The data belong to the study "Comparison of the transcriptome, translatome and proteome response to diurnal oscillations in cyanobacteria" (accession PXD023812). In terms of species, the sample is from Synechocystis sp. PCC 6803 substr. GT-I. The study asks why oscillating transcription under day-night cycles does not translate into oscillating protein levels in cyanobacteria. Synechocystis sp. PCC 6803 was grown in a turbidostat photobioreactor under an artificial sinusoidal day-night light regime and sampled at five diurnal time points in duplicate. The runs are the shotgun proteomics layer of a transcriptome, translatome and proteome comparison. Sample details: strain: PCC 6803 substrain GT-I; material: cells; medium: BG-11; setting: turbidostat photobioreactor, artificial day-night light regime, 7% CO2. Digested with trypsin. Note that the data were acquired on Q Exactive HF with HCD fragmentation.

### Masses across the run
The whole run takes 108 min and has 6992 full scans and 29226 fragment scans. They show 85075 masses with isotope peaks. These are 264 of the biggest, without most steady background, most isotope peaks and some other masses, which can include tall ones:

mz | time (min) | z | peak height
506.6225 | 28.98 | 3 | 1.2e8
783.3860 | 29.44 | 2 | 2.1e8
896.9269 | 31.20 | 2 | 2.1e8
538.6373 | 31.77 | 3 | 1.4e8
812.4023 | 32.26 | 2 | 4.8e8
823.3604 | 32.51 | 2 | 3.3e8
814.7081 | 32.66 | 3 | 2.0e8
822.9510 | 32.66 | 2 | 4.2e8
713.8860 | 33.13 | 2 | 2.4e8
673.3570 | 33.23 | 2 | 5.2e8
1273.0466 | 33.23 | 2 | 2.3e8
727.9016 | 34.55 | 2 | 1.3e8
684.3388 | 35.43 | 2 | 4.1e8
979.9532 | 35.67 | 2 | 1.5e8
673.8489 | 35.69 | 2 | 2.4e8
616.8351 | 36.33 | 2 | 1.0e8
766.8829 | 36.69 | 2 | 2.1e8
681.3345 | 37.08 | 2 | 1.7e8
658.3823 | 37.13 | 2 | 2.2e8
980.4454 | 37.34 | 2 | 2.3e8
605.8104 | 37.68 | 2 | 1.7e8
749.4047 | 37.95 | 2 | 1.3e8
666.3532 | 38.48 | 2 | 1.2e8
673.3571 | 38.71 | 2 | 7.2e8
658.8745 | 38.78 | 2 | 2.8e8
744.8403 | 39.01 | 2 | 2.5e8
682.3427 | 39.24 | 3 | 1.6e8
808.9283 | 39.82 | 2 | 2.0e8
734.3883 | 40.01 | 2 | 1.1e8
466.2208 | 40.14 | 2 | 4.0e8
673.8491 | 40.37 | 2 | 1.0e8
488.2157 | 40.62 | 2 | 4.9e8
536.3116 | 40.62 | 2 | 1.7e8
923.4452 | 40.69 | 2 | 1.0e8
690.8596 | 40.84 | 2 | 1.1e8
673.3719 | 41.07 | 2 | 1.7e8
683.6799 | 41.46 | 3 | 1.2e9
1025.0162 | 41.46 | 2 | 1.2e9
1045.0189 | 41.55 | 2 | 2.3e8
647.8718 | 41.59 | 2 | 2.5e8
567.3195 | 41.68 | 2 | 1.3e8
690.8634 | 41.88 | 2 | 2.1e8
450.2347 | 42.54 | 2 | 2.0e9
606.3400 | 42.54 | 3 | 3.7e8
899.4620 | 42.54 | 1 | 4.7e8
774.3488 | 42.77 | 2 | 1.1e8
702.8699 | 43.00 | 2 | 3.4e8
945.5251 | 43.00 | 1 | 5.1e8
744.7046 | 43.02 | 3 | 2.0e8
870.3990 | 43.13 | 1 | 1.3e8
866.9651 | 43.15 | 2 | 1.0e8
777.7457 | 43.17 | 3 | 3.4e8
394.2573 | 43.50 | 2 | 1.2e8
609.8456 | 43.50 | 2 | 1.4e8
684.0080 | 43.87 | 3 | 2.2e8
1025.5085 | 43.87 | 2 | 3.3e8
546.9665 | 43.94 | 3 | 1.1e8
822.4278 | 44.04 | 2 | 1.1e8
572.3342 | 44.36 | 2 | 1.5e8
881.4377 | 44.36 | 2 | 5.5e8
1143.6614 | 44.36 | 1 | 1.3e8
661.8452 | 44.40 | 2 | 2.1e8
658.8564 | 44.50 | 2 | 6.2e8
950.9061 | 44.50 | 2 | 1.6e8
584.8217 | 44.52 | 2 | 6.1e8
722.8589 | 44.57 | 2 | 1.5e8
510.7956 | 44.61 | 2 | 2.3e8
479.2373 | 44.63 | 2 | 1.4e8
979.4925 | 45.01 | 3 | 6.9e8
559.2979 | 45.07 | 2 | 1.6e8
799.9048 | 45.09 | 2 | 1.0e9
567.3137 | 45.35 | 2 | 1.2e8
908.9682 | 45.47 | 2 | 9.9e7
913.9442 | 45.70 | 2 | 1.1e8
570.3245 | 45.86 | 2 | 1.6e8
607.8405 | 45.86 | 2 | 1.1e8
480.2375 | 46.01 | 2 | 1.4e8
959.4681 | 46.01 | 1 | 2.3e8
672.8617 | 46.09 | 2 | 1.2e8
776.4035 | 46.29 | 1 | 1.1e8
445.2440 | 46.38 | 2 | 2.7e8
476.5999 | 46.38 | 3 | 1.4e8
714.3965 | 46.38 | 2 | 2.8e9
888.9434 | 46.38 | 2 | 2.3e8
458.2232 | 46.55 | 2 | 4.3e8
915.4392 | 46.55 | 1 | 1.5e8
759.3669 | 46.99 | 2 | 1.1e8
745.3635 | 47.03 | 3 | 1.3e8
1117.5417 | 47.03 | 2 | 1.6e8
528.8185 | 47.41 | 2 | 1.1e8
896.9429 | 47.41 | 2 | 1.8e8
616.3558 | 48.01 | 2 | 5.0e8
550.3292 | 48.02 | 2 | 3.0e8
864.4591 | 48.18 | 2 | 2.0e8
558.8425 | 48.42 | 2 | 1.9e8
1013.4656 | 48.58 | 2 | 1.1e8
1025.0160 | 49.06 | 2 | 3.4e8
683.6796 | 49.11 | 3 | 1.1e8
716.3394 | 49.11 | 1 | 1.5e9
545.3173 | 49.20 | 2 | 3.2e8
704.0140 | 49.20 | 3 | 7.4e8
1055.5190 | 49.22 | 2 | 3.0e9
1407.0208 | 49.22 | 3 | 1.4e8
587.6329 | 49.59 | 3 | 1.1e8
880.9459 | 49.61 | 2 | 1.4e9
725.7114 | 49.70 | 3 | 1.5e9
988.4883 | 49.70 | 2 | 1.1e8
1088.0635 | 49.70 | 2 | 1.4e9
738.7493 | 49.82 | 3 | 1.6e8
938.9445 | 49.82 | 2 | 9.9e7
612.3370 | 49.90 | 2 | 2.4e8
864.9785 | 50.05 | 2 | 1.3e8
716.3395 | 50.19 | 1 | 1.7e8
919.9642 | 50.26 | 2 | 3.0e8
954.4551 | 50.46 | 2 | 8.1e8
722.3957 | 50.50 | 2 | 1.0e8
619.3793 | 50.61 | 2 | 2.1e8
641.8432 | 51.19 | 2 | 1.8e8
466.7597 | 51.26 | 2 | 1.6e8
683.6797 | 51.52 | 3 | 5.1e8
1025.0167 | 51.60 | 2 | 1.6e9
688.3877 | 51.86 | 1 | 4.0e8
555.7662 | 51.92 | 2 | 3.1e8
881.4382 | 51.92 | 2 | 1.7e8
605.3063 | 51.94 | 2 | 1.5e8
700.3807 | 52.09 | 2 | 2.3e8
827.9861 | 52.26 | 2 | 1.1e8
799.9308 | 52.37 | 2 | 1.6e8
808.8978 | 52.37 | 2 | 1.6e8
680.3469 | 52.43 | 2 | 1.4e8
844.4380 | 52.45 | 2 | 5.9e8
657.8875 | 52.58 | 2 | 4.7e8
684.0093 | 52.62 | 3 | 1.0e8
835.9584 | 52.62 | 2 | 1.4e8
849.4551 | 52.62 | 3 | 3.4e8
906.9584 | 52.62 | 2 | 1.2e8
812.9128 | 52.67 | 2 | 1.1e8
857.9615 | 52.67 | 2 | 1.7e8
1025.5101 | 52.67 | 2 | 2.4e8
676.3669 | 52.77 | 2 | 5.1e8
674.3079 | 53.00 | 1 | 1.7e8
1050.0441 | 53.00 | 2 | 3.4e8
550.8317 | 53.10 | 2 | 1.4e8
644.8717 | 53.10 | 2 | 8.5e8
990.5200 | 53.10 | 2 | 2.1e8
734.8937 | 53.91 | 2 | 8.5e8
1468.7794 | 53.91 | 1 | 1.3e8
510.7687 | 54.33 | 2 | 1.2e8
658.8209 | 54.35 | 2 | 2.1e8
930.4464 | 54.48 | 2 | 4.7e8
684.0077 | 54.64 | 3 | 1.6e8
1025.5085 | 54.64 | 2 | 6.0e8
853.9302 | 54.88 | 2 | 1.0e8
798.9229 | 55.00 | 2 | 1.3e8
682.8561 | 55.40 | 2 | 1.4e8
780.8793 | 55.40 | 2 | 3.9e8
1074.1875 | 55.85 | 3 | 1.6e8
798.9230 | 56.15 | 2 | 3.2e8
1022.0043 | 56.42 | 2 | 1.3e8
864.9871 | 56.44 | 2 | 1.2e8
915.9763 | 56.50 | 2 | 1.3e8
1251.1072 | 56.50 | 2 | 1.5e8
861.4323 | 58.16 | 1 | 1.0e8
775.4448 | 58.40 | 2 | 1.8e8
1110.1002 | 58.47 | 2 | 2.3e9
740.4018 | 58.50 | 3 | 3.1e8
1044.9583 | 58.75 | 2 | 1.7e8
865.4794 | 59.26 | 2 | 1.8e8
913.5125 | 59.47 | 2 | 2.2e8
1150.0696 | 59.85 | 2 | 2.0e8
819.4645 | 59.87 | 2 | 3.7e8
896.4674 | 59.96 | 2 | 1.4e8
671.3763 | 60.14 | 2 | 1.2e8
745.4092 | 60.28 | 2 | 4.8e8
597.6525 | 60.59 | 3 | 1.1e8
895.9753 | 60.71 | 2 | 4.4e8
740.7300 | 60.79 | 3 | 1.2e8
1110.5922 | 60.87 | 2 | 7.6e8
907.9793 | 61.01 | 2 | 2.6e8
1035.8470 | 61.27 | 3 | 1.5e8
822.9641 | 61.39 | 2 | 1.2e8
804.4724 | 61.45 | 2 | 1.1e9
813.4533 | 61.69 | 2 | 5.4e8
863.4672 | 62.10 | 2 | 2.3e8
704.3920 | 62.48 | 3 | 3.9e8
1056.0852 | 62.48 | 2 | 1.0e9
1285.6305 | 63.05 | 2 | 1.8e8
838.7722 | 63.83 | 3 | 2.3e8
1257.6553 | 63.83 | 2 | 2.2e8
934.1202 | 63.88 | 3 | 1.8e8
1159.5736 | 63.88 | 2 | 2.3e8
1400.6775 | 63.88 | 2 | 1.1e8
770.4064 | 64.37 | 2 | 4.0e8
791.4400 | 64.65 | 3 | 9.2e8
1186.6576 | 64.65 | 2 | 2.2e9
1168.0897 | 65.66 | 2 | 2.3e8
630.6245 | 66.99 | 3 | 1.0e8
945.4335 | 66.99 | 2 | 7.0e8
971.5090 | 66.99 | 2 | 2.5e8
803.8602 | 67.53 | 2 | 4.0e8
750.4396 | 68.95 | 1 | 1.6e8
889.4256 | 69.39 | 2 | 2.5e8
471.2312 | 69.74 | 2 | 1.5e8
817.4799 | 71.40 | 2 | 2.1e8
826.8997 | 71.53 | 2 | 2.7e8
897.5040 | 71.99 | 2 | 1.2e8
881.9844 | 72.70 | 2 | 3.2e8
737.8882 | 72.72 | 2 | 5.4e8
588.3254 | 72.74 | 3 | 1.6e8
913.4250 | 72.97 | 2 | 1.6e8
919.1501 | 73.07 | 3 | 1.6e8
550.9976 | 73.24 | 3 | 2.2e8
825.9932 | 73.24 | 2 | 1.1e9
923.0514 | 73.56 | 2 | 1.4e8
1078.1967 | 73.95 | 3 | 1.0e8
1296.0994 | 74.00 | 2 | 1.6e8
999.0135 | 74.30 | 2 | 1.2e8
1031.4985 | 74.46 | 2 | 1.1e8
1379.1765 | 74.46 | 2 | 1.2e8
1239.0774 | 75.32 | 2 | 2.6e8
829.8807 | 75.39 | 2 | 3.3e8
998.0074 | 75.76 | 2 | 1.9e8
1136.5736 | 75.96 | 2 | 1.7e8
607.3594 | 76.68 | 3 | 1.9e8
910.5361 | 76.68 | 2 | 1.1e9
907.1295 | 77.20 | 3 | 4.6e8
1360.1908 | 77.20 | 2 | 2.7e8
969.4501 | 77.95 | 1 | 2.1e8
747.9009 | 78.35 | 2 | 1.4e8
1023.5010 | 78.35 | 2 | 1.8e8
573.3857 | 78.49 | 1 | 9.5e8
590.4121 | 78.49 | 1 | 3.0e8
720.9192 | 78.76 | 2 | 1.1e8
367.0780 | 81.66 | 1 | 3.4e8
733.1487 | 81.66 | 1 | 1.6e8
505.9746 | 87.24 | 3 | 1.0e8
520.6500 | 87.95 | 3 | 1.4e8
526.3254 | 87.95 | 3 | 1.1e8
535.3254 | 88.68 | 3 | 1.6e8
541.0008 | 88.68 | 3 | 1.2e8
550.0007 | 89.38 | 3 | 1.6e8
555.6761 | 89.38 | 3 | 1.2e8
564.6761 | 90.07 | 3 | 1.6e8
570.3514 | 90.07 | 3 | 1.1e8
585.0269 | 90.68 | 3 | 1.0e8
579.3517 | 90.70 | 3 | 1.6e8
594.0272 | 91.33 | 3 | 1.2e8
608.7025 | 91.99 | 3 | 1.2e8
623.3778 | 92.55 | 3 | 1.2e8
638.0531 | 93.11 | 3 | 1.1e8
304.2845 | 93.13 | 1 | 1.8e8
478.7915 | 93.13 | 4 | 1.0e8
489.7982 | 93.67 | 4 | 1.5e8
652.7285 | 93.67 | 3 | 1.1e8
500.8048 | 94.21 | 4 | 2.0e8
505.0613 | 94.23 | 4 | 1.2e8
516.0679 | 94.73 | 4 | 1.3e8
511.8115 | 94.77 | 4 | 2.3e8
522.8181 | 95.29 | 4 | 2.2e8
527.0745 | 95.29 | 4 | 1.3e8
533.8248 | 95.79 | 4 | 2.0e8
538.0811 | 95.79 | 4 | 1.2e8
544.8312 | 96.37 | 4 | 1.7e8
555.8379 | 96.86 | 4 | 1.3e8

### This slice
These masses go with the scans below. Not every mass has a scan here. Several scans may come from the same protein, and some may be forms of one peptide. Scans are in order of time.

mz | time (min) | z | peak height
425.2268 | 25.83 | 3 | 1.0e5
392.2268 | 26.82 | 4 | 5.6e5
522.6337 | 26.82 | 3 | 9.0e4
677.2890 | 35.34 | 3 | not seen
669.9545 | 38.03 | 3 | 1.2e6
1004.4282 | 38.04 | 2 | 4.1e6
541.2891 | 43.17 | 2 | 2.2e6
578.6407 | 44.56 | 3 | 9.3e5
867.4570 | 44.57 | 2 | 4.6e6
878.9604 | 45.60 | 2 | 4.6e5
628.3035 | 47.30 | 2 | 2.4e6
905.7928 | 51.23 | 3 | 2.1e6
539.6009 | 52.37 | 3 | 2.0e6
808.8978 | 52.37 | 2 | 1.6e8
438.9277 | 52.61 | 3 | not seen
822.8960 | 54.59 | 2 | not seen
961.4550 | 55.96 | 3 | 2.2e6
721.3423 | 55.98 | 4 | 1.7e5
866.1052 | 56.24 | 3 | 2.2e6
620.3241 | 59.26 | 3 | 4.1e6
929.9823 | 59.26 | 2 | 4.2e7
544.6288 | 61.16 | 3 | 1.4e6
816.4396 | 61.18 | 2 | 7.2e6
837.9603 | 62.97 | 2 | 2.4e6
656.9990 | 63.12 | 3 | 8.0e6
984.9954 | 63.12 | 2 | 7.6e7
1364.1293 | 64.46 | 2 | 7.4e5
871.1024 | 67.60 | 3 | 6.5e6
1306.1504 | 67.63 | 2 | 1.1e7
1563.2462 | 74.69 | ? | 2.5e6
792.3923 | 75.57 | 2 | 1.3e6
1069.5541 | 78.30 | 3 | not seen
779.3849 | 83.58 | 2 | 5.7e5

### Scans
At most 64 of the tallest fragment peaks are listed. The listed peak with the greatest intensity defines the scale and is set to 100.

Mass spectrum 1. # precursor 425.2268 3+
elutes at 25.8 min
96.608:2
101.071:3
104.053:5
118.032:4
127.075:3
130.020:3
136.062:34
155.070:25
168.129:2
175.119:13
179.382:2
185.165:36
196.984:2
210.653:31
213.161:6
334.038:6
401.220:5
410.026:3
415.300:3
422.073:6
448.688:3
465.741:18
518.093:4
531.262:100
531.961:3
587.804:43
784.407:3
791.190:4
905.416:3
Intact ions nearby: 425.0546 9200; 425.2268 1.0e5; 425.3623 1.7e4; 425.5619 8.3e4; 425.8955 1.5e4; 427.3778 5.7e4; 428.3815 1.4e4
Identified fragments:
ion	m/z
y(8)++	531.262
y(9)++	587.804
a(2)	185.165
y(7)++	465.741
y(1)	175.119
b(2)	213.161
y(6)++	401.220
M immonium	104.053
Q immonium	101.071
y(6)-NH3	784.407
Ranking:
1. VLMENQLRDR, confident, 99%
From: Ferredoxin-dependent glutamate synthase 2 (gltS, P55038)

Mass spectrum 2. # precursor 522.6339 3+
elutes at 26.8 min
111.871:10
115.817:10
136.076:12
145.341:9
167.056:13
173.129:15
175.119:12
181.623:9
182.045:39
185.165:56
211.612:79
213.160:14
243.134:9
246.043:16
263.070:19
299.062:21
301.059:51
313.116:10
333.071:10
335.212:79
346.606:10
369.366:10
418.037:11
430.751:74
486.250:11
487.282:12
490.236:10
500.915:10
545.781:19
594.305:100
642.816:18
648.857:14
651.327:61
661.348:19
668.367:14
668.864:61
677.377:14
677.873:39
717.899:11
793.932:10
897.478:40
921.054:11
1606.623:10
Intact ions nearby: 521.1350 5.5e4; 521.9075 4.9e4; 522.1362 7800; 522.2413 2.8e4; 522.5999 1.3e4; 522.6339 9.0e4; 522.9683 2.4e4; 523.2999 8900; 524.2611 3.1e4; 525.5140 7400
Identified fragments:
ion	m/z
y(6)++	335.212
y(13)-NH3++	668.864
a(2)	185.165
b(9)	897.478
y(13)++	677.377
y(13)-H2O++	668.367
b(2)	213.160
y(12)++	648.857
y(1)	175.119
y(14)-H2O++	717.899
Ranking:
1. IVGAGLDRN[Deamidated]GLRPAR, likely, 70%
2. none of these, unlikely, 30%
From: Ferredoxin-dependent glutamate synthase 2 (gltS, P55038), if the peptide is right

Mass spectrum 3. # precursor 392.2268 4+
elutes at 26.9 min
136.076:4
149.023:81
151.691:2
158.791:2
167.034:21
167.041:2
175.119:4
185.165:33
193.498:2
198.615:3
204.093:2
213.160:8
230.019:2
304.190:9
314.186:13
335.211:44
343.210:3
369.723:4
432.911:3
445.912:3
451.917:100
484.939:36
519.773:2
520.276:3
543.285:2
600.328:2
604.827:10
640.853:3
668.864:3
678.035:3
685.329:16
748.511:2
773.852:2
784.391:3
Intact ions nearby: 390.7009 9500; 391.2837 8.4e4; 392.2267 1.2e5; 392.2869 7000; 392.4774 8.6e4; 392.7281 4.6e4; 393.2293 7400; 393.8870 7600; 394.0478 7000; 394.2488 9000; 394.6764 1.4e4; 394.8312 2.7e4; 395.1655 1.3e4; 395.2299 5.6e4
Identified fragments:
ion	m/z
y(13)+++	451.917
y(6)++	335.211
y(14)+++	484.939
a(2)	185.165
y(8)+++	314.186
y(11)-NH3++	604.827
b(2)	213.160
y(1)	175.119
y(3)	343.210
y(13)-NH3++	668.864
y(12)+++	432.911
y(9)-NH3++	519.773
Ranking:
1. IVGAGLDRN[Deamidated]GLRPAR, probable, 95%
From: Ferredoxin-dependent glutamate synthase 2 (gltS, P55038)

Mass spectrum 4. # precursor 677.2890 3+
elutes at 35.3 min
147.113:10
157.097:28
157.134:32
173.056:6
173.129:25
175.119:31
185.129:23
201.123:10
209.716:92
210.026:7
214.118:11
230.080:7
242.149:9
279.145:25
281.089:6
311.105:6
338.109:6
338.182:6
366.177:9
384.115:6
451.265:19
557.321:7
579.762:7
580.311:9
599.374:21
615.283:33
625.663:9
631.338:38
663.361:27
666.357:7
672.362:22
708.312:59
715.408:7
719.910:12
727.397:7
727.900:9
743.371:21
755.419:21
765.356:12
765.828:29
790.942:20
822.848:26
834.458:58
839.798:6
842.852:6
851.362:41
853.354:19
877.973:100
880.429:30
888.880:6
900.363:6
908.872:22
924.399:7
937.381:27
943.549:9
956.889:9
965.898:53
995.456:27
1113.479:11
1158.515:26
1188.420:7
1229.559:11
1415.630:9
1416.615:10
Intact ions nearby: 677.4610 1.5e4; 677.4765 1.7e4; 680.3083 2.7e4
Identified fragments:
ion	m/z
y(11)++	708.312
y(17)++	965.898
y(14)++	851.362
y(9)++	615.283
y(1)	175.119
y(6)	880.429
y(12)++	765.828
b(2)	157.097
y(7)	995.456
y(16)++	937.381
y(13)++	822.848
y(8)	1158.515
y(15)++	908.872
y(5)	743.371
y(3)	451.265
b(3)	214.118
y(9)	1229.559
y(17)-H2O++	956.889
y(4)	580.311
y(11)	1415.630
y(8)++	579.762
y(15)-NH3++	900.363
y(2)	338.182
y(14)-NH3++	842.852
GN[Deamidated] internal	173.056
Ranking:
1. VGGN[Deamidated]GNN[Deamidated]GEAYDHYELYR, confident, 98%
From: Ferredoxin-dependent glutamate synthase 2 (gltS, P55038)

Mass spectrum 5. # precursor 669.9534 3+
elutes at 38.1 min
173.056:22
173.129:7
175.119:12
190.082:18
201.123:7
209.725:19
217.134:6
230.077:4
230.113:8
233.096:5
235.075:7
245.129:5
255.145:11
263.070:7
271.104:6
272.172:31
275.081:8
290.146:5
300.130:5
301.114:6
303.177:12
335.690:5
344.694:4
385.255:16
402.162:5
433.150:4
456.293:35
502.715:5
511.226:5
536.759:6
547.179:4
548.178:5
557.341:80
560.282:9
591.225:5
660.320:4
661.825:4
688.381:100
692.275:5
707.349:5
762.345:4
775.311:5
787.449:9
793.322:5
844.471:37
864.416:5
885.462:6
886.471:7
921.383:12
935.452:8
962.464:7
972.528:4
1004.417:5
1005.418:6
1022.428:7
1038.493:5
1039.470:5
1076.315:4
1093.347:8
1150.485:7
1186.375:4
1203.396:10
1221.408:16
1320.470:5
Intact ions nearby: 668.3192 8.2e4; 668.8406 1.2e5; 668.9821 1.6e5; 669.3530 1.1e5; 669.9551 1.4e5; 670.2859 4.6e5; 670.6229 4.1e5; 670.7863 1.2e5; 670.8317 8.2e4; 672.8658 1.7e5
Identified fragments:
ion	m/z
y(6)	688.381
y(5)	557.341
y(8)	844.471
y(4)	456.293
y(2)	272.172
GD internal	173.056
b(14)	1221.408
y(3)	385.255
y(1)	175.119
y(2)-NH3	255.145
b(14)-H2O	1203.396
y(7)	787.449
b(3)	275.081
b(12)	1093.347
ADN internal	301.114
b(15)	1320.470
y(6)-H2O++	335.690
b(6)	548.178
MT internal	233.096
y(10)	972.528
y(6)++	344.694
b(5)	433.150
DN internal	230.077
b(12)-NH3	1076.315
Ranking:
1. GGC[Carbamidomethyl]SADNDSGDGAGVMTAIPR, confident, 99%
From: Ferredoxin-dependent glutamate synthase 2 (gltS, P55038)

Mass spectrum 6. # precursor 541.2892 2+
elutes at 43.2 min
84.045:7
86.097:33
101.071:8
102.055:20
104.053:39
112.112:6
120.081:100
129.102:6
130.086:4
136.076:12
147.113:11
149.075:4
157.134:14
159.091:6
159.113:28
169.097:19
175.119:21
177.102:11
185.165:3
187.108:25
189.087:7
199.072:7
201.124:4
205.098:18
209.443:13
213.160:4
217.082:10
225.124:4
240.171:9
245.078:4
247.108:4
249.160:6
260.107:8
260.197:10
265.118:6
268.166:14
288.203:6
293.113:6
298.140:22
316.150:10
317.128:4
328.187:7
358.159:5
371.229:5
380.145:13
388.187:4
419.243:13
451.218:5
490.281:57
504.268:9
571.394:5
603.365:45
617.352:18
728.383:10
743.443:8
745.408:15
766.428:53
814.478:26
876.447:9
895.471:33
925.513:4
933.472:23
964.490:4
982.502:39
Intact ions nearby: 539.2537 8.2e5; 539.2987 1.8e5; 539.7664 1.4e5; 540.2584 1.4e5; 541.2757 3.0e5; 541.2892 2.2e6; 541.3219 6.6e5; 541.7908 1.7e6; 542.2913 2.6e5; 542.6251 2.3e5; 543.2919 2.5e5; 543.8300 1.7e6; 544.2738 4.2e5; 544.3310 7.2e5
Identified fragments:
ion	m/z
y(4)	490.281
y(6)	766.428
y(5)	603.365
M immonium	104.053
y(8)	982.502
L/I immonium	86.097
y(7)	895.471
a(2)	159.113
b(2)	187.108
b(3)-H2O	298.140
y(1)	175.119
E immonium	102.055
b(2)-H2O	169.097
SEY internal	380.145
y(3)	419.243
Y immonium	136.076
b(3)	316.150
SE internal	217.082
SE-CO internal	189.087
E-H2O immonium	84.045
SE-H2O internal	199.072
y(2)	288.203
EY-CO internal	265.118
EY internal	293.113
y(8)-H2O	964.490
Ranking:
1. VSEYIAMLR, confident, 99%
From: Ferredoxin-dependent glutamate synthase 2 (gltS, P55038)
Another precursor seems to contribute: FGMQIDELK (2+, m/z 540.77): y(1) 147.113, b(2) 205.098, y(2) 260.197, y(4) 504.268, y(5) 617.352, y(6) 745.408, y(7) 876.447, y(8) 933.472

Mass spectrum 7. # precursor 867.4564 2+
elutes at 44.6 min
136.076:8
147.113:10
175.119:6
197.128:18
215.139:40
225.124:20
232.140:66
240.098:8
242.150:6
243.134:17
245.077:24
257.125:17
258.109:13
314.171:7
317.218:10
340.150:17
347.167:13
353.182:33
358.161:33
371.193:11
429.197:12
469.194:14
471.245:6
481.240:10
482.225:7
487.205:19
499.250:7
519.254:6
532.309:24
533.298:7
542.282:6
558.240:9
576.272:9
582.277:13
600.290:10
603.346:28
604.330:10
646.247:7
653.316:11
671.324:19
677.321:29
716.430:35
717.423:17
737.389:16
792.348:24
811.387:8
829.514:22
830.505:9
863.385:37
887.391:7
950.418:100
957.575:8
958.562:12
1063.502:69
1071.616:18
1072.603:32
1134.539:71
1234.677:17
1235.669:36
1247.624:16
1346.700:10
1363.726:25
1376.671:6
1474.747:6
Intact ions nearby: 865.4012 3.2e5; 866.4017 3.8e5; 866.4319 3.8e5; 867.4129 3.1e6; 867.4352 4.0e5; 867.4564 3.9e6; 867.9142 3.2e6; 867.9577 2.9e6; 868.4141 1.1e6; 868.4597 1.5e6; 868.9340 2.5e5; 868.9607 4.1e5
Identified fragments:
ion	m/z
a(2)	215.139
y(11)	1235.669
y(7)	716.430
b(3)-H2O	353.182
y(10)	1072.603
y(6)	603.346
y(12)	1363.726
y(5)	532.309
y(8)	829.514
b(2)-H2O	225.124
b(2)	243.134
y(13)-H2O++	737.389
b(3)	371.193
y(12)-NH3	1346.700
y(1)	147.113
b(4)-H2O	481.240
y(3)	317.218
Y immonium	136.076
y(9)	957.575
b(4)-NH3	482.225
b(4)	499.250
b(7)-H2O	887.391
y(13)-NH3	1474.747
Ranking:
1. EIQQYN[Deamidated]QILASQGLK, probable, 85%
2. EIQQYNQ[Deamidated]ILASQGLK, unlikely, 10%
The fragments leave the site open.
From: Phycobiliprotein ApcE (apcE, Q55544)

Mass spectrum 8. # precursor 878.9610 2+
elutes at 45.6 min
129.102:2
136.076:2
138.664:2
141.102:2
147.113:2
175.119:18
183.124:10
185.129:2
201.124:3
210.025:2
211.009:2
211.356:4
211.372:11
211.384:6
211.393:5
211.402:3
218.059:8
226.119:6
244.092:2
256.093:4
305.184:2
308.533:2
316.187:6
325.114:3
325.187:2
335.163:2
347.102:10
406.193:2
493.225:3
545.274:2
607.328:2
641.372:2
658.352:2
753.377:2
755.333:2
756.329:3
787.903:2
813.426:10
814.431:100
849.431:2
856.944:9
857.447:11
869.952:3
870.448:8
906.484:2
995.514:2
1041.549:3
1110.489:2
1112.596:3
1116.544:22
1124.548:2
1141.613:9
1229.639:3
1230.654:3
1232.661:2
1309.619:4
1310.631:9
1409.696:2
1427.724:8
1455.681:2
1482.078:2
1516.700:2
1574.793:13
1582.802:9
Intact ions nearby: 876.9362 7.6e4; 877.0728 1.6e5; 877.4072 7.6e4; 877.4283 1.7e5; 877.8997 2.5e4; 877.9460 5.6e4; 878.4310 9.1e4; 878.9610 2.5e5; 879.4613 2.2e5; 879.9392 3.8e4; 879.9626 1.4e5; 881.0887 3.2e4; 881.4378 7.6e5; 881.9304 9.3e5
Identified fragments:
ion	m/z
y(10)	1116.544
y(1)	175.119
y(14)	1574.793
b(1)	183.124
b(14)	1582.802
b(10)	1141.613
prec-NH3++	870.448
y(13)	1427.724
prec-H2O++	869.952
y(11)	1229.639
y(14)++	787.903
b(5)	641.372
Ranking:
1. [Delta:H(2)C(2)]-RFPTLPAANFPNTER, possible, 40%
2. none of these, possible, 60%
From: Phycobiliprotein ApcE (apcE, Q55544), if the peptide is right

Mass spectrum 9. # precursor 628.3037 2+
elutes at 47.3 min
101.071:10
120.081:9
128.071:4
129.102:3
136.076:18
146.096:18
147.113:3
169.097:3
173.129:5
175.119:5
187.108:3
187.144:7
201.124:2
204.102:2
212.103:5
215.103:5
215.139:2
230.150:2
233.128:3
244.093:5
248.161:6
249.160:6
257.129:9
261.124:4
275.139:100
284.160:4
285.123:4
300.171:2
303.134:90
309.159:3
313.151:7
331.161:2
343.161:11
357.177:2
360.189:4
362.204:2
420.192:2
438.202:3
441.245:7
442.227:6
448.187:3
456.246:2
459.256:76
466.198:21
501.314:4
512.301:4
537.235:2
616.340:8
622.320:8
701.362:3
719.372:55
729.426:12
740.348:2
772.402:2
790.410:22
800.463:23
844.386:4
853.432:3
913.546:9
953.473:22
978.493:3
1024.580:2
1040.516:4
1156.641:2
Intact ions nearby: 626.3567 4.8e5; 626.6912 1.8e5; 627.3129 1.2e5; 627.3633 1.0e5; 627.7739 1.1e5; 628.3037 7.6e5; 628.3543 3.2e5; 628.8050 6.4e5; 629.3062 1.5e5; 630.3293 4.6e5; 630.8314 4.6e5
Identified fragments:
ion	m/z
a(2)	275.139
b(2)	303.134
y(4)	459.256
y(6)	719.372
y(7)	790.410
y(8)	953.473
b(3)	466.198
Y immonium	136.076
F immonium	120.081
y(5)	622.320
y(4)-H2O	441.245
PNT internal	313.151
y(2)	248.161
y(4)-NH3	442.227
PN internal	212.103
PY internal	261.124
b(2)-H2O	285.123
a(1)	128.071
y(6)++	360.189
y(1)	147.113
y(1)-H2O	129.102
PY-CO internal	233.128
AP internal	169.097
b(3)-H2O	448.187
y(6)-H2O	701.362
a(3)	438.202
y(7)-H2O	772.402
b(4)	537.235
y(3)	362.204
y(2)-H2O	230.150
Ranking:
1. [Delta:H(2)C(2)]-EFYAPYPNTK, probable, 90%
From: Phycobiliprotein ApcE (apcE, Q55544)

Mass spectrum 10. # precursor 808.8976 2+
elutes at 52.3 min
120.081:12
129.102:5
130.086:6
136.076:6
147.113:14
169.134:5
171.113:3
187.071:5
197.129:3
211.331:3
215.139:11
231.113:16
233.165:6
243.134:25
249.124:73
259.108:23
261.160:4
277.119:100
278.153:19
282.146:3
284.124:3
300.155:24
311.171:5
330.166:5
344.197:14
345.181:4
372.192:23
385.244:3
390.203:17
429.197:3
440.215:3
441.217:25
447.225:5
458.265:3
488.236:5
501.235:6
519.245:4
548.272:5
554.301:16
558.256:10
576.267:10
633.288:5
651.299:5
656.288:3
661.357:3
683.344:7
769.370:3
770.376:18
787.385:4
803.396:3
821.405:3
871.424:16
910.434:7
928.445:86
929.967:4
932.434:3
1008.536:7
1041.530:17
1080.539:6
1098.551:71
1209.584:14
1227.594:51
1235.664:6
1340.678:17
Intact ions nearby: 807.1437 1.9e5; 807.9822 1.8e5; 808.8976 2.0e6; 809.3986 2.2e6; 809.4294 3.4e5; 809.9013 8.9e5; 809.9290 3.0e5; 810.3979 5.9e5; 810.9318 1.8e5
Identified fragments:
ion	m/z
b(2)	277.119
y(8)	928.445
a(2)	249.124
y(10)	1098.551
y(11)	1227.594
y(3)	441.217
IE internal	243.134
IEG internal	300.155
b(2)-H2O	259.108
b(3)-H2O	372.192
y(2)	278.153
y(6)	770.376
y(9)	1041.530
b(3)	390.203
y(12)	1340.678
y(7)	871.424
y(4)	554.301
y(1)	147.113
y(11)-H2O	1209.584
F immonium	120.081
IE-CO internal	215.139
b(5)-H2O	558.256
b(5)	576.267
y(8)-H2O	910.434
y(5)	683.344
y(1)-NH3	130.086
y(10)-H2O	1080.539
Y immonium	136.076
FI-CO internal	233.165
b(4)-H2O	501.235
y(1)-H2O	129.102
FIEG internal	447.225
EG internal	187.071
a(5)	548.272
SEL internal	330.166
b(4)	519.245
FI internal	261.160
IEG-H2O internal	282.146
GL internal	171.113
Ranking:
1. EFIEGLGTSELYMK, confident, 99%
From: Phycobiliprotein ApcE (apcE, Q55544)

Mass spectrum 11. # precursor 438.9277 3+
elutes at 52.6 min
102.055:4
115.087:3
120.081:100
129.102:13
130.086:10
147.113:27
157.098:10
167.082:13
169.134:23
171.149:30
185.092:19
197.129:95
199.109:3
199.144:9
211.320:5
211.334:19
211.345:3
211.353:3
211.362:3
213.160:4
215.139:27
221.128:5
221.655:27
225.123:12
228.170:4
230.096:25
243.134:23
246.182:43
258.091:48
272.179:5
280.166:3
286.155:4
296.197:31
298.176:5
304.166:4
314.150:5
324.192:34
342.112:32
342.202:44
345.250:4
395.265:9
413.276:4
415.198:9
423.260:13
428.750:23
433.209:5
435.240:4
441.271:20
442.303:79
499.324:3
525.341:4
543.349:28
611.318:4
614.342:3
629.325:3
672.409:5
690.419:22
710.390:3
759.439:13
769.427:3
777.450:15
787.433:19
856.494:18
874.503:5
Identified fragments:
ion	m/z
F immonium	120.081
VP internal	197.129
y(4)	442.303
b(3)	342.202
y(2)	246.182
b(3)-H2O	324.192
VVP internal	296.197
VV-CO internal	171.149
y(5)	543.349
y(4)++	221.655
y(1)	147.113
a(2)	215.139
b(2)	243.134
VP-CO internal	169.134
y(8)-H2O++	428.750
y(6)	690.419
b(4)	441.271
PS internal	185.092
y(8)-H2O	856.494
y(7)	777.450
y(1)-H2O	129.102
b(4)-H2O	423.260
PS-H2O internal	167.082
y(7)-H2O	759.439
b(2)-H2O	225.123
y(1)-NH3	130.086
PS-CO internal	157.098
VV internal	199.144
y(8)	874.503
TPV internal	298.176
PSFT internal	433.209
y(5)++	272.179
y(6)-H2O	672.409
y(5)-H2O	525.341
y(2)-H2O	228.170
LV internal	213.160
a(4)	413.276
a(1)	102.055
y(3)	345.250
TP internal	199.109
TPV-H2O internal	280.166
Ranking:
1. ELVVPSFTPVVK, confident, 99%
From: Phycobiliprotein ApcE (apcE, Q55544)

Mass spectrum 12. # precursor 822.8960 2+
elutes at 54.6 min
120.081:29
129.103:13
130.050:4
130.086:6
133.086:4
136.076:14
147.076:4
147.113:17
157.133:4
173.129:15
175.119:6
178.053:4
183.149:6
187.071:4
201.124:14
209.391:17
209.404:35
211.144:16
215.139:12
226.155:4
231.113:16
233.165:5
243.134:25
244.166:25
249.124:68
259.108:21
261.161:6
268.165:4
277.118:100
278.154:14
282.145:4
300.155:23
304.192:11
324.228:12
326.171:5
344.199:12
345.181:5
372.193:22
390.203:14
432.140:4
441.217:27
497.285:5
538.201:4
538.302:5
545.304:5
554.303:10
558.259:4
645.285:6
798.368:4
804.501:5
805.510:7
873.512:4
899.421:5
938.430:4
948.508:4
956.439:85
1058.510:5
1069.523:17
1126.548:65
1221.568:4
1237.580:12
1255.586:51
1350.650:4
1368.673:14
Relative to scan 10, this peptide measures about 28.00 Da heavier. The peaks in common include scan 10's b(2), b(3), y(1), y(2), y(3) and y(4). Shifted by that mass: that scan's y(6) to 798.368, y(7) to 899.421, y(8) to 956.439, y(9) to 1069.523, y(10) to 1126.548.
Identified fragments:
ion	m/z
b(2)	277.118
y(8)	956.439
a(2)	249.124
y(10)	1126.548
y(11)	1255.586
F immonium	120.081
y(3)	441.217
IE internal	243.134
IEG internal	300.155
b(3)-H2O	372.193
b(2)-H2O	259.108
y(9)	1069.523
y(1)	147.113
y(12)	1368.673
Y immonium	136.076
b(3)	390.203
y(2)	278.154
y(1)-H2O	129.103
y(11)-H2O	1237.580
IE-CO internal	215.139
y(4)	554.303
FI internal	261.161
y(1)-NH3	130.086
FI-CO internal	233.165
y(7)	899.421
EG internal	187.071
y(6)	798.368
IEG-H2O internal	282.145
b(5)-H2O	558.259
y(12)-H2O	1350.650
y(8)-H2O	938.430
Ranking:
1. EFIEGLGTS[Formyl]ELYMK, probable, 85%
2. none of these, unlikely, 15%
From: Phycobiliprotein ApcE (apcE, Q55544)

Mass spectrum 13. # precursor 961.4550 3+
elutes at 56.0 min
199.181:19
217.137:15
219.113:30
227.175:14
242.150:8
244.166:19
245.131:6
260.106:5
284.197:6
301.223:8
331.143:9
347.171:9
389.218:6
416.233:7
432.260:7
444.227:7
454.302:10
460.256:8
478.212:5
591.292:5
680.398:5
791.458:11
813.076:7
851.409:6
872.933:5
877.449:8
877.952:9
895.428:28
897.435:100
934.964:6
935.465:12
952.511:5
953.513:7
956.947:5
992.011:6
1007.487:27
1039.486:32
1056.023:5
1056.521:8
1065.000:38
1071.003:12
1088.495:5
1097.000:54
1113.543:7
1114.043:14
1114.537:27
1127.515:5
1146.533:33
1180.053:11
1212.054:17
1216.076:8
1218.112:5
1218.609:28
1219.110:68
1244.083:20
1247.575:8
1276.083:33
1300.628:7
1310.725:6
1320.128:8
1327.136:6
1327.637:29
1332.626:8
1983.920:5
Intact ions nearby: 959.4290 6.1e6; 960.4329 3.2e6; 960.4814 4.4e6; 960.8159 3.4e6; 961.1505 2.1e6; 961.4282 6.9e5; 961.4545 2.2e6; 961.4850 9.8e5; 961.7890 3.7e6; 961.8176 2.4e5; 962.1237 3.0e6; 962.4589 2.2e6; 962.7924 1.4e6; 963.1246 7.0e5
Identified fragments:
ion	m/z
y(18)++	1097.000
y(18)-CH4SO++	1065.000
y(22)++	1276.083
y(19)++	1146.533
y(17)++	1039.486
b(2)	219.113
y(17)-CH4SO++	1007.487
y(19)-CH4SO++	1114.537
y(22)-CH4SO++	1244.083
y(20)++	1212.054
y(20)-CH4SO++	1180.053
y(6)	791.458
IGA internal	242.150
b(5)	460.256
y(21)++	1247.575
y(23)++	1332.626
a(5)	432.260
y(23)-CH4SO++	1300.628
b(4)	389.218
GAM internal	260.106
y(18)-NH3++	1088.495
y(14)++	872.933
b(6)	591.292
Ranking:
1. AFIGAMVN[Deamidated]GM[Oxidation]EYLQTFGEDTVPYRR, probable, 90%
From: Phycobiliprotein ApcE (apcE, Q55544)

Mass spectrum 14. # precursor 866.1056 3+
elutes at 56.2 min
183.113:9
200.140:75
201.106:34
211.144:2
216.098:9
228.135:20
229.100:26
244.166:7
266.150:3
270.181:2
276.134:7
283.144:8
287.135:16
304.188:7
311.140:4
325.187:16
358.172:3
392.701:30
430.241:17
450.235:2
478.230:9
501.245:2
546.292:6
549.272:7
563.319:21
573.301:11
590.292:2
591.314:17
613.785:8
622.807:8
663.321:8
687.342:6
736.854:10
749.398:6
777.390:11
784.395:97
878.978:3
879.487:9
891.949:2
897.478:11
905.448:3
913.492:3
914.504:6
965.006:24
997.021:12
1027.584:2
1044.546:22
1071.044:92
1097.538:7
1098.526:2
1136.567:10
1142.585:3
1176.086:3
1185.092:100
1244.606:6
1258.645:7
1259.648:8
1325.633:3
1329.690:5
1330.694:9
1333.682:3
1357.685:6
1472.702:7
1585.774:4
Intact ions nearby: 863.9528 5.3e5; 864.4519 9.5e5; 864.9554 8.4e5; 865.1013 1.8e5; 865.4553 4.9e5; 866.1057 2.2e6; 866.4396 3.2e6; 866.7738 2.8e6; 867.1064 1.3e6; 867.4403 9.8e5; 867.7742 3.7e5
Identified fragments:
ion	m/z
y(22)++	1185.092
y(7)	784.395
y(20)++	1071.044
a(2)	200.140
PM-CO internal	201.106
y(7)++	392.701
PM internal	229.100
y(18)++	965.006
y(9)	1044.546
b(2)	228.135
y(4)	430.241
b(3)	325.187
y(8)	897.478
y(21)++	1136.567
y(6)	687.342
y(16)++	878.978
b(22)++	1176.086
LP internal	211.144
LGV internal	270.181
Ranking:
1. NLPMPDGDRLGVGMVFLPQEPSAR, probable, 90%
From: Ferredoxin-dependent glutamate synthase 2 (gltS, P55038)

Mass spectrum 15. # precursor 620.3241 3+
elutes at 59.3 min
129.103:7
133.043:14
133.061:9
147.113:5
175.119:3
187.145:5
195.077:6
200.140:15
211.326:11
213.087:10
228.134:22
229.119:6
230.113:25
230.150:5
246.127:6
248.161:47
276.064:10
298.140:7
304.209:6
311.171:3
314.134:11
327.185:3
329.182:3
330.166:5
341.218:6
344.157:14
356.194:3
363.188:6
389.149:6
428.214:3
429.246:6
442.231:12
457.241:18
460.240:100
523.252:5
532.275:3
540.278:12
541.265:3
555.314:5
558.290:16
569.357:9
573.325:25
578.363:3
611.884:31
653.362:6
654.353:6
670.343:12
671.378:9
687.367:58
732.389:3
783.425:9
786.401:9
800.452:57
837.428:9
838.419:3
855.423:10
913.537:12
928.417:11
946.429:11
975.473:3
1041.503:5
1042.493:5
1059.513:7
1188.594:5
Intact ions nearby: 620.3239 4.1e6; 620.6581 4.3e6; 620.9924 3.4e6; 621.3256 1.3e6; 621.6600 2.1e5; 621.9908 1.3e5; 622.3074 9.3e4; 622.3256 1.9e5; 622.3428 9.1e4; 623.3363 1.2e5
Identified fragments:
ion	m/z
y(4)	460.240
y(6)	687.367
y(7)	800.452
y(2)	248.161
y(5)	573.325
b(2)	230.113
NL internal	228.134
b(4)	457.241
b(5)	558.290
NL-CO internal	200.140
C(cam) immonium	133.043
b(3)	344.157
y(6)-NH3	670.343
b(5)-H2O	540.278
y(4)-H2O	442.231
y(8)	913.537
b(8)-H2O	928.417
PDT internal	314.134
b(8)	946.429
DC[Carbamidomethyl] internal	276.064
b(2)-NH3	213.087
b(6)	671.378
b(7)	786.401
y(7)-NH3	783.425
b(9)	1059.513
y(1)-H2O	129.103
y(3)	363.188
b(6)-H2O	653.362
LLN internal	341.218
LDC[Carbamidomethyl] internal	389.149
LD internal	229.119
a(4)	429.246
y(10)	1188.594
y(2)-H2O	230.150
y(1)	147.113
b(9)-H2O	1041.503
y(5)-H2O	555.314
TLD internal	330.166
b(9)-NH3	1042.493
QNL internal	356.194
b(5)-NH3	541.265
NLT-H2O internal	311.171
NLT internal	329.182
Ranking:
1. TQNLTLDC[Carbamidomethyl]LLNLPDTK, confident, 99%
From: Ferredoxin-dependent glutamate synthase 2 (gltS, P55038)

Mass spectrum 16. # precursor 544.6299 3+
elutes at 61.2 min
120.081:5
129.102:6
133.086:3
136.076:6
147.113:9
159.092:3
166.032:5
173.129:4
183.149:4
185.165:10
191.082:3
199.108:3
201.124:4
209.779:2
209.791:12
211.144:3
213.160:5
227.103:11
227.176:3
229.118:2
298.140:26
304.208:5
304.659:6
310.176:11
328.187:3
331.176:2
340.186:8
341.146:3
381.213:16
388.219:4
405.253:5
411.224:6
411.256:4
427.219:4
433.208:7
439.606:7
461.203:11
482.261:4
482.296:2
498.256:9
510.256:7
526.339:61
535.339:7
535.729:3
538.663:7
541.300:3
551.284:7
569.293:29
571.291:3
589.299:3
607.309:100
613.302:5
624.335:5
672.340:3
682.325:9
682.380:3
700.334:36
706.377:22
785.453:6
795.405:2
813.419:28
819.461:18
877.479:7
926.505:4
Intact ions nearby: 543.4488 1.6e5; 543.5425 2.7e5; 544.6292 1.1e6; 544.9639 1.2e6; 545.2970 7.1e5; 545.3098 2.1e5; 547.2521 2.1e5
Identified fragments:
ion	m/z
y(5)	607.309
b(7)	700.334
b(6)	569.293
b(8)	813.419
PEA internal	298.140
y(6)	706.377
y(7)	819.461
y(3)	381.213
PE internal	227.103
y(2)	310.176
PEAY internal	461.203
LV-CO internal	185.165
y(1)	147.113
b(5)	498.256
b(7)-H2O	682.325
PLE internal	340.186
b(6)-H2O	551.284
y(4)	510.256
Y immonium	136.076
y(1)-H2O	129.102
PLEA internal	411.224
PLEAAM internal	613.302
LV internal	213.160
PLEAA internal	482.261
b(4)	427.219
b(9)	926.505
PL-CO internal	183.149
PE-CO internal	199.108
a(7)	672.340
IL internal	227.176
y(5)-H2O	589.299
PL internal	211.144
a(6)	541.300
b(8)-H2O	795.405
Ranking:
1. SPLEAAMILVPEAYK, confident, 98%
From: Ferredoxin-dependent glutamate synthase 2 (gltS, P55038)

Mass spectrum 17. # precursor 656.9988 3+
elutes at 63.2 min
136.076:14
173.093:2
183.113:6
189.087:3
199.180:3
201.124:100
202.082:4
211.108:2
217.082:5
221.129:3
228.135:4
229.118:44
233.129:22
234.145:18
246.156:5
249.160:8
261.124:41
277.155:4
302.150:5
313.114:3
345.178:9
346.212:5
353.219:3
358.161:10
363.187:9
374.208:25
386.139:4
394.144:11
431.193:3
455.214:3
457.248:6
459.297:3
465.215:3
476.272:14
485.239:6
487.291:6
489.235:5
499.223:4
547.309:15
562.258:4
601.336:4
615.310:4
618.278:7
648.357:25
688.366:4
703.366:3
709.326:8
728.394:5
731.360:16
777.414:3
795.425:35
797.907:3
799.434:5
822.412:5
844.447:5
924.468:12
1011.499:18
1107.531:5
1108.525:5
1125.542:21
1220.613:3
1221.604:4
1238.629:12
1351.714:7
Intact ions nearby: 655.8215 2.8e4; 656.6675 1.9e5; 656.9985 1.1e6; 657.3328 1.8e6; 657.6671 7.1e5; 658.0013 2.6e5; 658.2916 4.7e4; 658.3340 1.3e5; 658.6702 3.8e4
Identified fragments:
ion	m/z
a(2)	201.124
b(2)	229.118
PY internal	261.124
y(7)	795.425
y(6)	648.357
PYI internal	374.208
PY-CO internal	233.129
y(10)	1125.542
y(9)	1011.499
y(2)	234.145
b(6)	731.360
y(5)	547.309
y(4)	476.272
Y immonium	136.076
y(8)	924.468
y(11)	1238.629
b(3)	358.161
y(3)	363.187
y(3)-H2O	345.178
YI-CO internal	249.160
b(5)	618.278
y(12)	1351.714
PYII internal	487.291
y(10)-NH3	1108.525
y(10)-H2O	1107.531
b(7)	844.447
SE internal	217.082
IN internal	228.135
PYIIN internal	601.336
y(11)-NH3	1221.604
YI internal	277.155
NS internal	202.082
PYIINS internal	688.366
y(14)-NH3++	797.907
a(6)	703.366
y(7)-H2O	777.414
SE-CO internal	189.087
b(4)	455.214
y(11)-H2O	1220.613
y(3)-H2O++	173.093
b(2)-H2O	211.108
Ranking:
1. DLEPYIINSEFTALESK, confident, 99%
From: Phycobiliprotein ApcE (apcE, Q55544)

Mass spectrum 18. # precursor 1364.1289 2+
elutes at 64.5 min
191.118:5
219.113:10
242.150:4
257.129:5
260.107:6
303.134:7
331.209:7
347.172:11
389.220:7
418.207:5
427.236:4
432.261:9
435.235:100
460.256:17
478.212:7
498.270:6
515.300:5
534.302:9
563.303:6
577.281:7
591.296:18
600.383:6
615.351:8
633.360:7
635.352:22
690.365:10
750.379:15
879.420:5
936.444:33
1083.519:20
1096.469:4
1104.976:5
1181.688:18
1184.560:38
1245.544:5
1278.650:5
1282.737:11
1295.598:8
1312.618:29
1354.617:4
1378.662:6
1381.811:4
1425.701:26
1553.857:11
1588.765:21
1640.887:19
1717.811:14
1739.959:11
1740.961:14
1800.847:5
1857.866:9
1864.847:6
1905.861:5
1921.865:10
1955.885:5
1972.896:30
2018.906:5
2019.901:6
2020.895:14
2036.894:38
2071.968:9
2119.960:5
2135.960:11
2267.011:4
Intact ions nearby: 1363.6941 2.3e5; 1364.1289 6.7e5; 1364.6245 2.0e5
Identified fragments:
ion	m/z
y(3)	435.235
y(10)	1184.560
y(8)	936.444
y(11)	1312.618
y(12)	1425.701
y(5)	635.352
y(13)	1588.765
y(9)	1083.519
b(5)	460.256
y(6)	750.379
y(14)	1717.811
y(17)	2020.895
b(2)	219.113
y(4)	534.302
a(5)	432.261
y(11)-NH3	1295.598
b(4)	389.220
y(3)-NH3	418.207
y(7)	879.420
a(2)	191.118
y(18)	2119.960
y(16)	1905.861
LQ internal	242.150
y(19)	2267.011
prec-H2O++	1354.617
Ranking:
1. AFIGAM[Oxidation]VN[Deamidated]GMEYLQTFGEDTVPYR via the M+1 peak, probable, 85%
2. none of these, unlikely, 15%
From: Phycobiliprotein ApcE (apcE, Q55544)

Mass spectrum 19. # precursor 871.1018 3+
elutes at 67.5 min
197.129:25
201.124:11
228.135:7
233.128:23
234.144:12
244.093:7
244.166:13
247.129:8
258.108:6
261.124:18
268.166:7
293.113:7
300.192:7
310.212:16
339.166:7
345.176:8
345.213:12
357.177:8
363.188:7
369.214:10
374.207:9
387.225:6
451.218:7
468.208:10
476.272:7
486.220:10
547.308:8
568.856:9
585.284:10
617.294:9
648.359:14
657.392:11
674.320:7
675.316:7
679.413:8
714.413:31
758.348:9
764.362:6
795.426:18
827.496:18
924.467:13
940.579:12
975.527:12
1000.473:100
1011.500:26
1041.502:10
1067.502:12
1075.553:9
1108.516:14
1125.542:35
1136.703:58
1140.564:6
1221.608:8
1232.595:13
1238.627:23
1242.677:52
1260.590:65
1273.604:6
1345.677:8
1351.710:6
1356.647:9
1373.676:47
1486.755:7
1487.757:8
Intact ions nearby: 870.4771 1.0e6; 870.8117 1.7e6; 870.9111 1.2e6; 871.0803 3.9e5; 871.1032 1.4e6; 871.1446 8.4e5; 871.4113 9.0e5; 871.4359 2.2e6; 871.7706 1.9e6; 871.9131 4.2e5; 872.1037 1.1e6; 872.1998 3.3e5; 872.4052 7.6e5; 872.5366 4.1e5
Relative to scan 17, this peptide measures about 642.31 Da heavier. The peaks in common include that scan's y(5), y(6), y(7), y(8), y(9), y(10), y(11) and y(12). Shifted by that mass: that scan's b(3) to 1000.473 (b(8) here), b(5) to 1260.590 (b(10) here), b(6) to 1373.676 (b(11) here), b(7) to 1486.755 (b(12) here).
Identified fragments:
ion	m/z
b(8)	1000.473
b(10)	1260.590
b(11)	1373.676
y(10)	1125.542
y(9)	1011.500
y(11)	1238.627
PY-CO internal	233.128
PY internal	261.124
y(7)	795.426
y(10)-NH3	1108.516
y(6)	648.359
a(10)	1232.595
y(8)	924.467
y(2)	234.144
b(6)	758.348
b(11)-NH3	1356.647
PYI internal	374.207
y(5)	547.308
y(11)-NH3	1221.608
a(11)	1345.677
b(12) iso1	1487.757
y(3)-H2O	345.176
IN internal	228.135
b(12)	1486.755
y(3)	363.188
y(4)	476.272
y(12)	1351.710
Ranking:
1. [Gln->pyro-Glu]-QVFERDLEPYIINSEFTALESK, confident, 99%
From: Phycobiliprotein ApcE (apcE, Q55544)

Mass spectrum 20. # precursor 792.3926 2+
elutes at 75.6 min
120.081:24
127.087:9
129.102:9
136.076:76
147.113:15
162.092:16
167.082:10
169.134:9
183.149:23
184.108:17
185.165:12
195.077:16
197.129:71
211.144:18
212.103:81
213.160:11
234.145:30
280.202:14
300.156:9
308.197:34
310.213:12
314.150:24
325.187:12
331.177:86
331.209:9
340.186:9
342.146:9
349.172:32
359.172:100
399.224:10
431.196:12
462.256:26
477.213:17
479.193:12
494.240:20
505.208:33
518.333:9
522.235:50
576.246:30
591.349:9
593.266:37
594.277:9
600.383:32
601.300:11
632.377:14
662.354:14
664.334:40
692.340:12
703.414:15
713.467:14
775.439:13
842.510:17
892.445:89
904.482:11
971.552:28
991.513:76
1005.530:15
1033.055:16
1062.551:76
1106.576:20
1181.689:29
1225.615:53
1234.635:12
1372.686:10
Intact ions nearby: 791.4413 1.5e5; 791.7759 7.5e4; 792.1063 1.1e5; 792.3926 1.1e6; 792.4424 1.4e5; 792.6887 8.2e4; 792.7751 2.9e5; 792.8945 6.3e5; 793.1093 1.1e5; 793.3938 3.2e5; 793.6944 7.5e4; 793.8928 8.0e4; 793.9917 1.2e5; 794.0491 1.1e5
Identified fragments:
ion	m/z
b(3)	359.172
y(8)	892.445
a(3)	331.177
b(2)	212.103
Y immonium	136.076
y(9)	991.513
y(10)	1062.551
y(11)	1225.615
b(4)	522.235
y(6)	664.334
b(5)	593.266
b(4)-NH3	505.208
y(3)	349.172
y(2)	234.145
b(5)-NH3	576.246
y(4)	462.256
F immonium	120.081
a(4)	494.240
a(2)	184.108
b(2)-NH3	195.077
y(1)	147.113
b(6)	692.340
VEAM internal	431.196
AVVE internal	399.224
y(12)	1372.686
VEA internal	300.156
y(1)-H2O	129.102
a(1)	127.087
b(3)-NH3	342.146
Ranking:
1. [Delta:H(2)C(2)]-QGFYAVVEAMIDSK, probable, 90%
From: Phycobiliprotein ApcE (apcE, Q55544)

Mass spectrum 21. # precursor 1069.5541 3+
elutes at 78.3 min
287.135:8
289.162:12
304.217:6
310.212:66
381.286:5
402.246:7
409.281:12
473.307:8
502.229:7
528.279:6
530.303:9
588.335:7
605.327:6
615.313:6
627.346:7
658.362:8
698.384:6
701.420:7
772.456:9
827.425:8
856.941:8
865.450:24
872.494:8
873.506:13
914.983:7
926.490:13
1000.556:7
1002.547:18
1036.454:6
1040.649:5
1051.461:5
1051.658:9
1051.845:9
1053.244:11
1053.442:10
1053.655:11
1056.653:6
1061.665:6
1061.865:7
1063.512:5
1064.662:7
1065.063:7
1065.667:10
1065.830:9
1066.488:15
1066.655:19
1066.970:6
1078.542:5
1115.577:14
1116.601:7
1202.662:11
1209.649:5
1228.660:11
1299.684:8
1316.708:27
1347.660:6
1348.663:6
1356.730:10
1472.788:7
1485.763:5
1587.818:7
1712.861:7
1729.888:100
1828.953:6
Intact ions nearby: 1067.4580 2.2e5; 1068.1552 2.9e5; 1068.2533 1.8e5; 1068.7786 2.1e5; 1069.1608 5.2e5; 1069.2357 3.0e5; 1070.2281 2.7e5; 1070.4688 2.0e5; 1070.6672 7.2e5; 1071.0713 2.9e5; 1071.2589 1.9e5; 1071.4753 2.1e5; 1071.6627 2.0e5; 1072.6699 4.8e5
Identified fragments:
ion	m/z
y(12)	1316.708
y(9)	1002.547
b(9)	926.490
y(8)	873.506
y(11)	1202.662
y(7)	772.456
b(3)	287.135
b(8)	827.425
y(4)	473.307
y(12)-NH3	1299.684
y(14)	1472.788
b(6)	627.346
y(15)	1587.818
y(5)	588.335
y(6)	701.420
b(7)	698.384
b(5)	528.279
b(12)-H2O	1209.649
Ranking:
1. TGQLQVAEVSTLYDLDGVNSLETALDNLVK via the M+1 peak, confident, 99%
From: Ferredoxin-dependent glutamate synthase 2 (gltS, P55038)

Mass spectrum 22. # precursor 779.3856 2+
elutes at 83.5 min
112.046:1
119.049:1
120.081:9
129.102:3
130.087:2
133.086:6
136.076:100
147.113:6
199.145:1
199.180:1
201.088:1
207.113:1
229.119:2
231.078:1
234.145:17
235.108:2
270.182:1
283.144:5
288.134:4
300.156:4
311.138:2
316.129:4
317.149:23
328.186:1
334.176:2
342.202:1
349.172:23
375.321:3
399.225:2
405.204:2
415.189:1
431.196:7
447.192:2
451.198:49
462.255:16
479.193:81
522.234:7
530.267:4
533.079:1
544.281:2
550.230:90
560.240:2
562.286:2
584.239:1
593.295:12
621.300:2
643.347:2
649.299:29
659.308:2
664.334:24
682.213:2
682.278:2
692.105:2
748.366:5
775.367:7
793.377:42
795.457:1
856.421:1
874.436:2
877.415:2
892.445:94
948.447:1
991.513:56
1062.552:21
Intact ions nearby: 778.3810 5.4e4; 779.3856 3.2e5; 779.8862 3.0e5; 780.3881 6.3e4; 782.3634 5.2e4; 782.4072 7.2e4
Against scan 20, this peptide measures about 26.01 Da lighter. Shared peaks include scan 20's y(1), y(2), y(3), y(4), y(6), y(8), y(9) and y(10).
Identified fragments:
ion	m/z
Y immonium	136.076
y(8)	892.445
b(5)-NH3	550.230
b(4)-NH3	479.193
y(9)	991.513
y(7)	793.377
b(6)-NH3	649.299
y(6)	664.334
y(3)	349.172
y(10)	1062.552
y(2)	234.145
y(4)	462.255
y(5)	593.295
F immonium	120.081
y(7)-H2O	775.367
VEAM internal	431.196
y(1)	147.113
FY-CO internal	283.144
b(7)-NH3	748.366
VEA internal	300.156
b(3)-NH3	316.129
y(1)-H2O	129.102
AVVE internal	399.225
YA internal	235.108
MIDS internal	447.192
YAV internal	334.176
y(1)-NH3	130.087
y(8)-H2O	874.436
b(8)-NH3	877.415
VE internal	229.119
FY internal	311.138
VV internal	199.145
b(9)-NH3	948.447
EA internal	201.088
AVV internal	270.182
YA-CO internal	207.113
VVE internal	328.186
Ranking:
1. QGFYAVVEAMIDSK, confident, 99%
From: Phycobiliprotein ApcE (apcE, Q55544)

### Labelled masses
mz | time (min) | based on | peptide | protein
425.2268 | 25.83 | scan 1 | VLMENQLRDR | gltS
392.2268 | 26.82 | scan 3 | IVGAGLDRN[Deamidated]GLRPAR | gltS
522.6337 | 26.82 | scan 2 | IVGAGLDRN[Deamidated]GLRPAR (uncertain) | gltS, if the peptide is right
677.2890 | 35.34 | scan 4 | VGGN[Deamidated]GNN[Deamidated]GEAYDHYELYR | gltS
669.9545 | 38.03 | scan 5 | GGC[Carbamidomethyl]SADNDSGDGAGVMTAIPR | gltS
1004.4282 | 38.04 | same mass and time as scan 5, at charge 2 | GGC[Carbamidomethyl]SADNDSGDGAGVMTAIPR | gltS
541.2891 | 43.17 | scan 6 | VSEYIAMLR | gltS
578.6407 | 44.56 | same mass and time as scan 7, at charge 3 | EIQQYN[Deamidated]QILASQGLK (site uncertain) | apcE
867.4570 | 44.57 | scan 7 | EIQQYN[Deamidated]QILASQGLK (site uncertain) | apcE
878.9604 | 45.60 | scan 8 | [Delta:H(2)C(2)]-RFPTLPAANFPNTER (only a guess) | apcE, if the peptide is right
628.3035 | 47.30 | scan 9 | [Delta:H(2)C(2)]-EFYAPYPNTK | apcE
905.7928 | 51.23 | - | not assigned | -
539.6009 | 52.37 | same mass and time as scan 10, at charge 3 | EFIEGLGTSELYMK | apcE
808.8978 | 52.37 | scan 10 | EFIEGLGTSELYMK | apcE
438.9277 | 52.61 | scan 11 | ELVVPSFTPVVK | apcE
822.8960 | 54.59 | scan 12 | EFIEGLGTS[Formyl]ELYMK | apcE
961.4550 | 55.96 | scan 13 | AFIGAMVN[Deamidated]GM[Oxidation]EYLQTFGEDTVPYRR | apcE
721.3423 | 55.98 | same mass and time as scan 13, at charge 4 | AFIGAMVN[Deamidated]GM[Oxidation]EYLQTFGEDTVPYRR | apcE
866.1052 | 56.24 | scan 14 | NLPMPDGDRLGVGMVFLPQEPSAR | gltS
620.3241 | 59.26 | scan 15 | TQNLTLDC[Carbamidomethyl]LLNLPDTK | gltS
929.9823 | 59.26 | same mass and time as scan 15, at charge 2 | TQNLTLDC[Carbamidomethyl]LLNLPDTK | gltS
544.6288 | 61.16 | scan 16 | SPLEAAMILVPEAYK | gltS
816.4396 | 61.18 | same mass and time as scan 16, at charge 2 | SPLEAAMILVPEAYK | gltS
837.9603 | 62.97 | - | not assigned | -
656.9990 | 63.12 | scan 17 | DLEPYIINSEFTALESK | apcE
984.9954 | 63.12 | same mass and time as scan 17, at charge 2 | DLEPYIINSEFTALESK | apcE
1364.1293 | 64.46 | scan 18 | AFIGAM[Oxidation]VN[Deamidated]GMEYLQTFGEDTVPYR via the M+1 peak | apcE
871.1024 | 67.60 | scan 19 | [Gln->pyro-Glu]-QVFERDLEPYIINSEFTALESK | apcE
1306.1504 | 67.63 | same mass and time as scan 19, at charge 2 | [Gln->pyro-Glu]-QVFERDLEPYIINSEFTALESK | apcE
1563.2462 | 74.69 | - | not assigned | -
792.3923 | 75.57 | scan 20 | [Delta:H(2)C(2)]-QGFYAVVEAMIDSK | apcE
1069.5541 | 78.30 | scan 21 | TGQLQVAEVSTLYDLDGVNSLETALDNLVK via the M+1 peak | gltS
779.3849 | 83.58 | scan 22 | QGFYAVVEAMIDSK | apcE

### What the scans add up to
- Scans 1, 3, 4, 5, 6, 14, 15, 16 and 21: 9 peptides of Ferredoxin-dependent glutamate synthase 2 (gltS, P55038). These scans cover residues 68-88, 99-122, 323-337, 375-389, 592-621, 850-867, 1020-1028, 1126-1135 and 1250-1265 of its 1556 residues. Scan 2 may belong here too.
- Scans 7, 9, 10, 11, 12, 13, 17, 18, 19, 20 and 22: 9 peptides of Phycobiliprotein ApcE (apcE, Q55544). These scans cover residues 630-643, 745-766, 776-799, 818-857 and 882-893 of its 896 residues. Scan 8 may belong here too.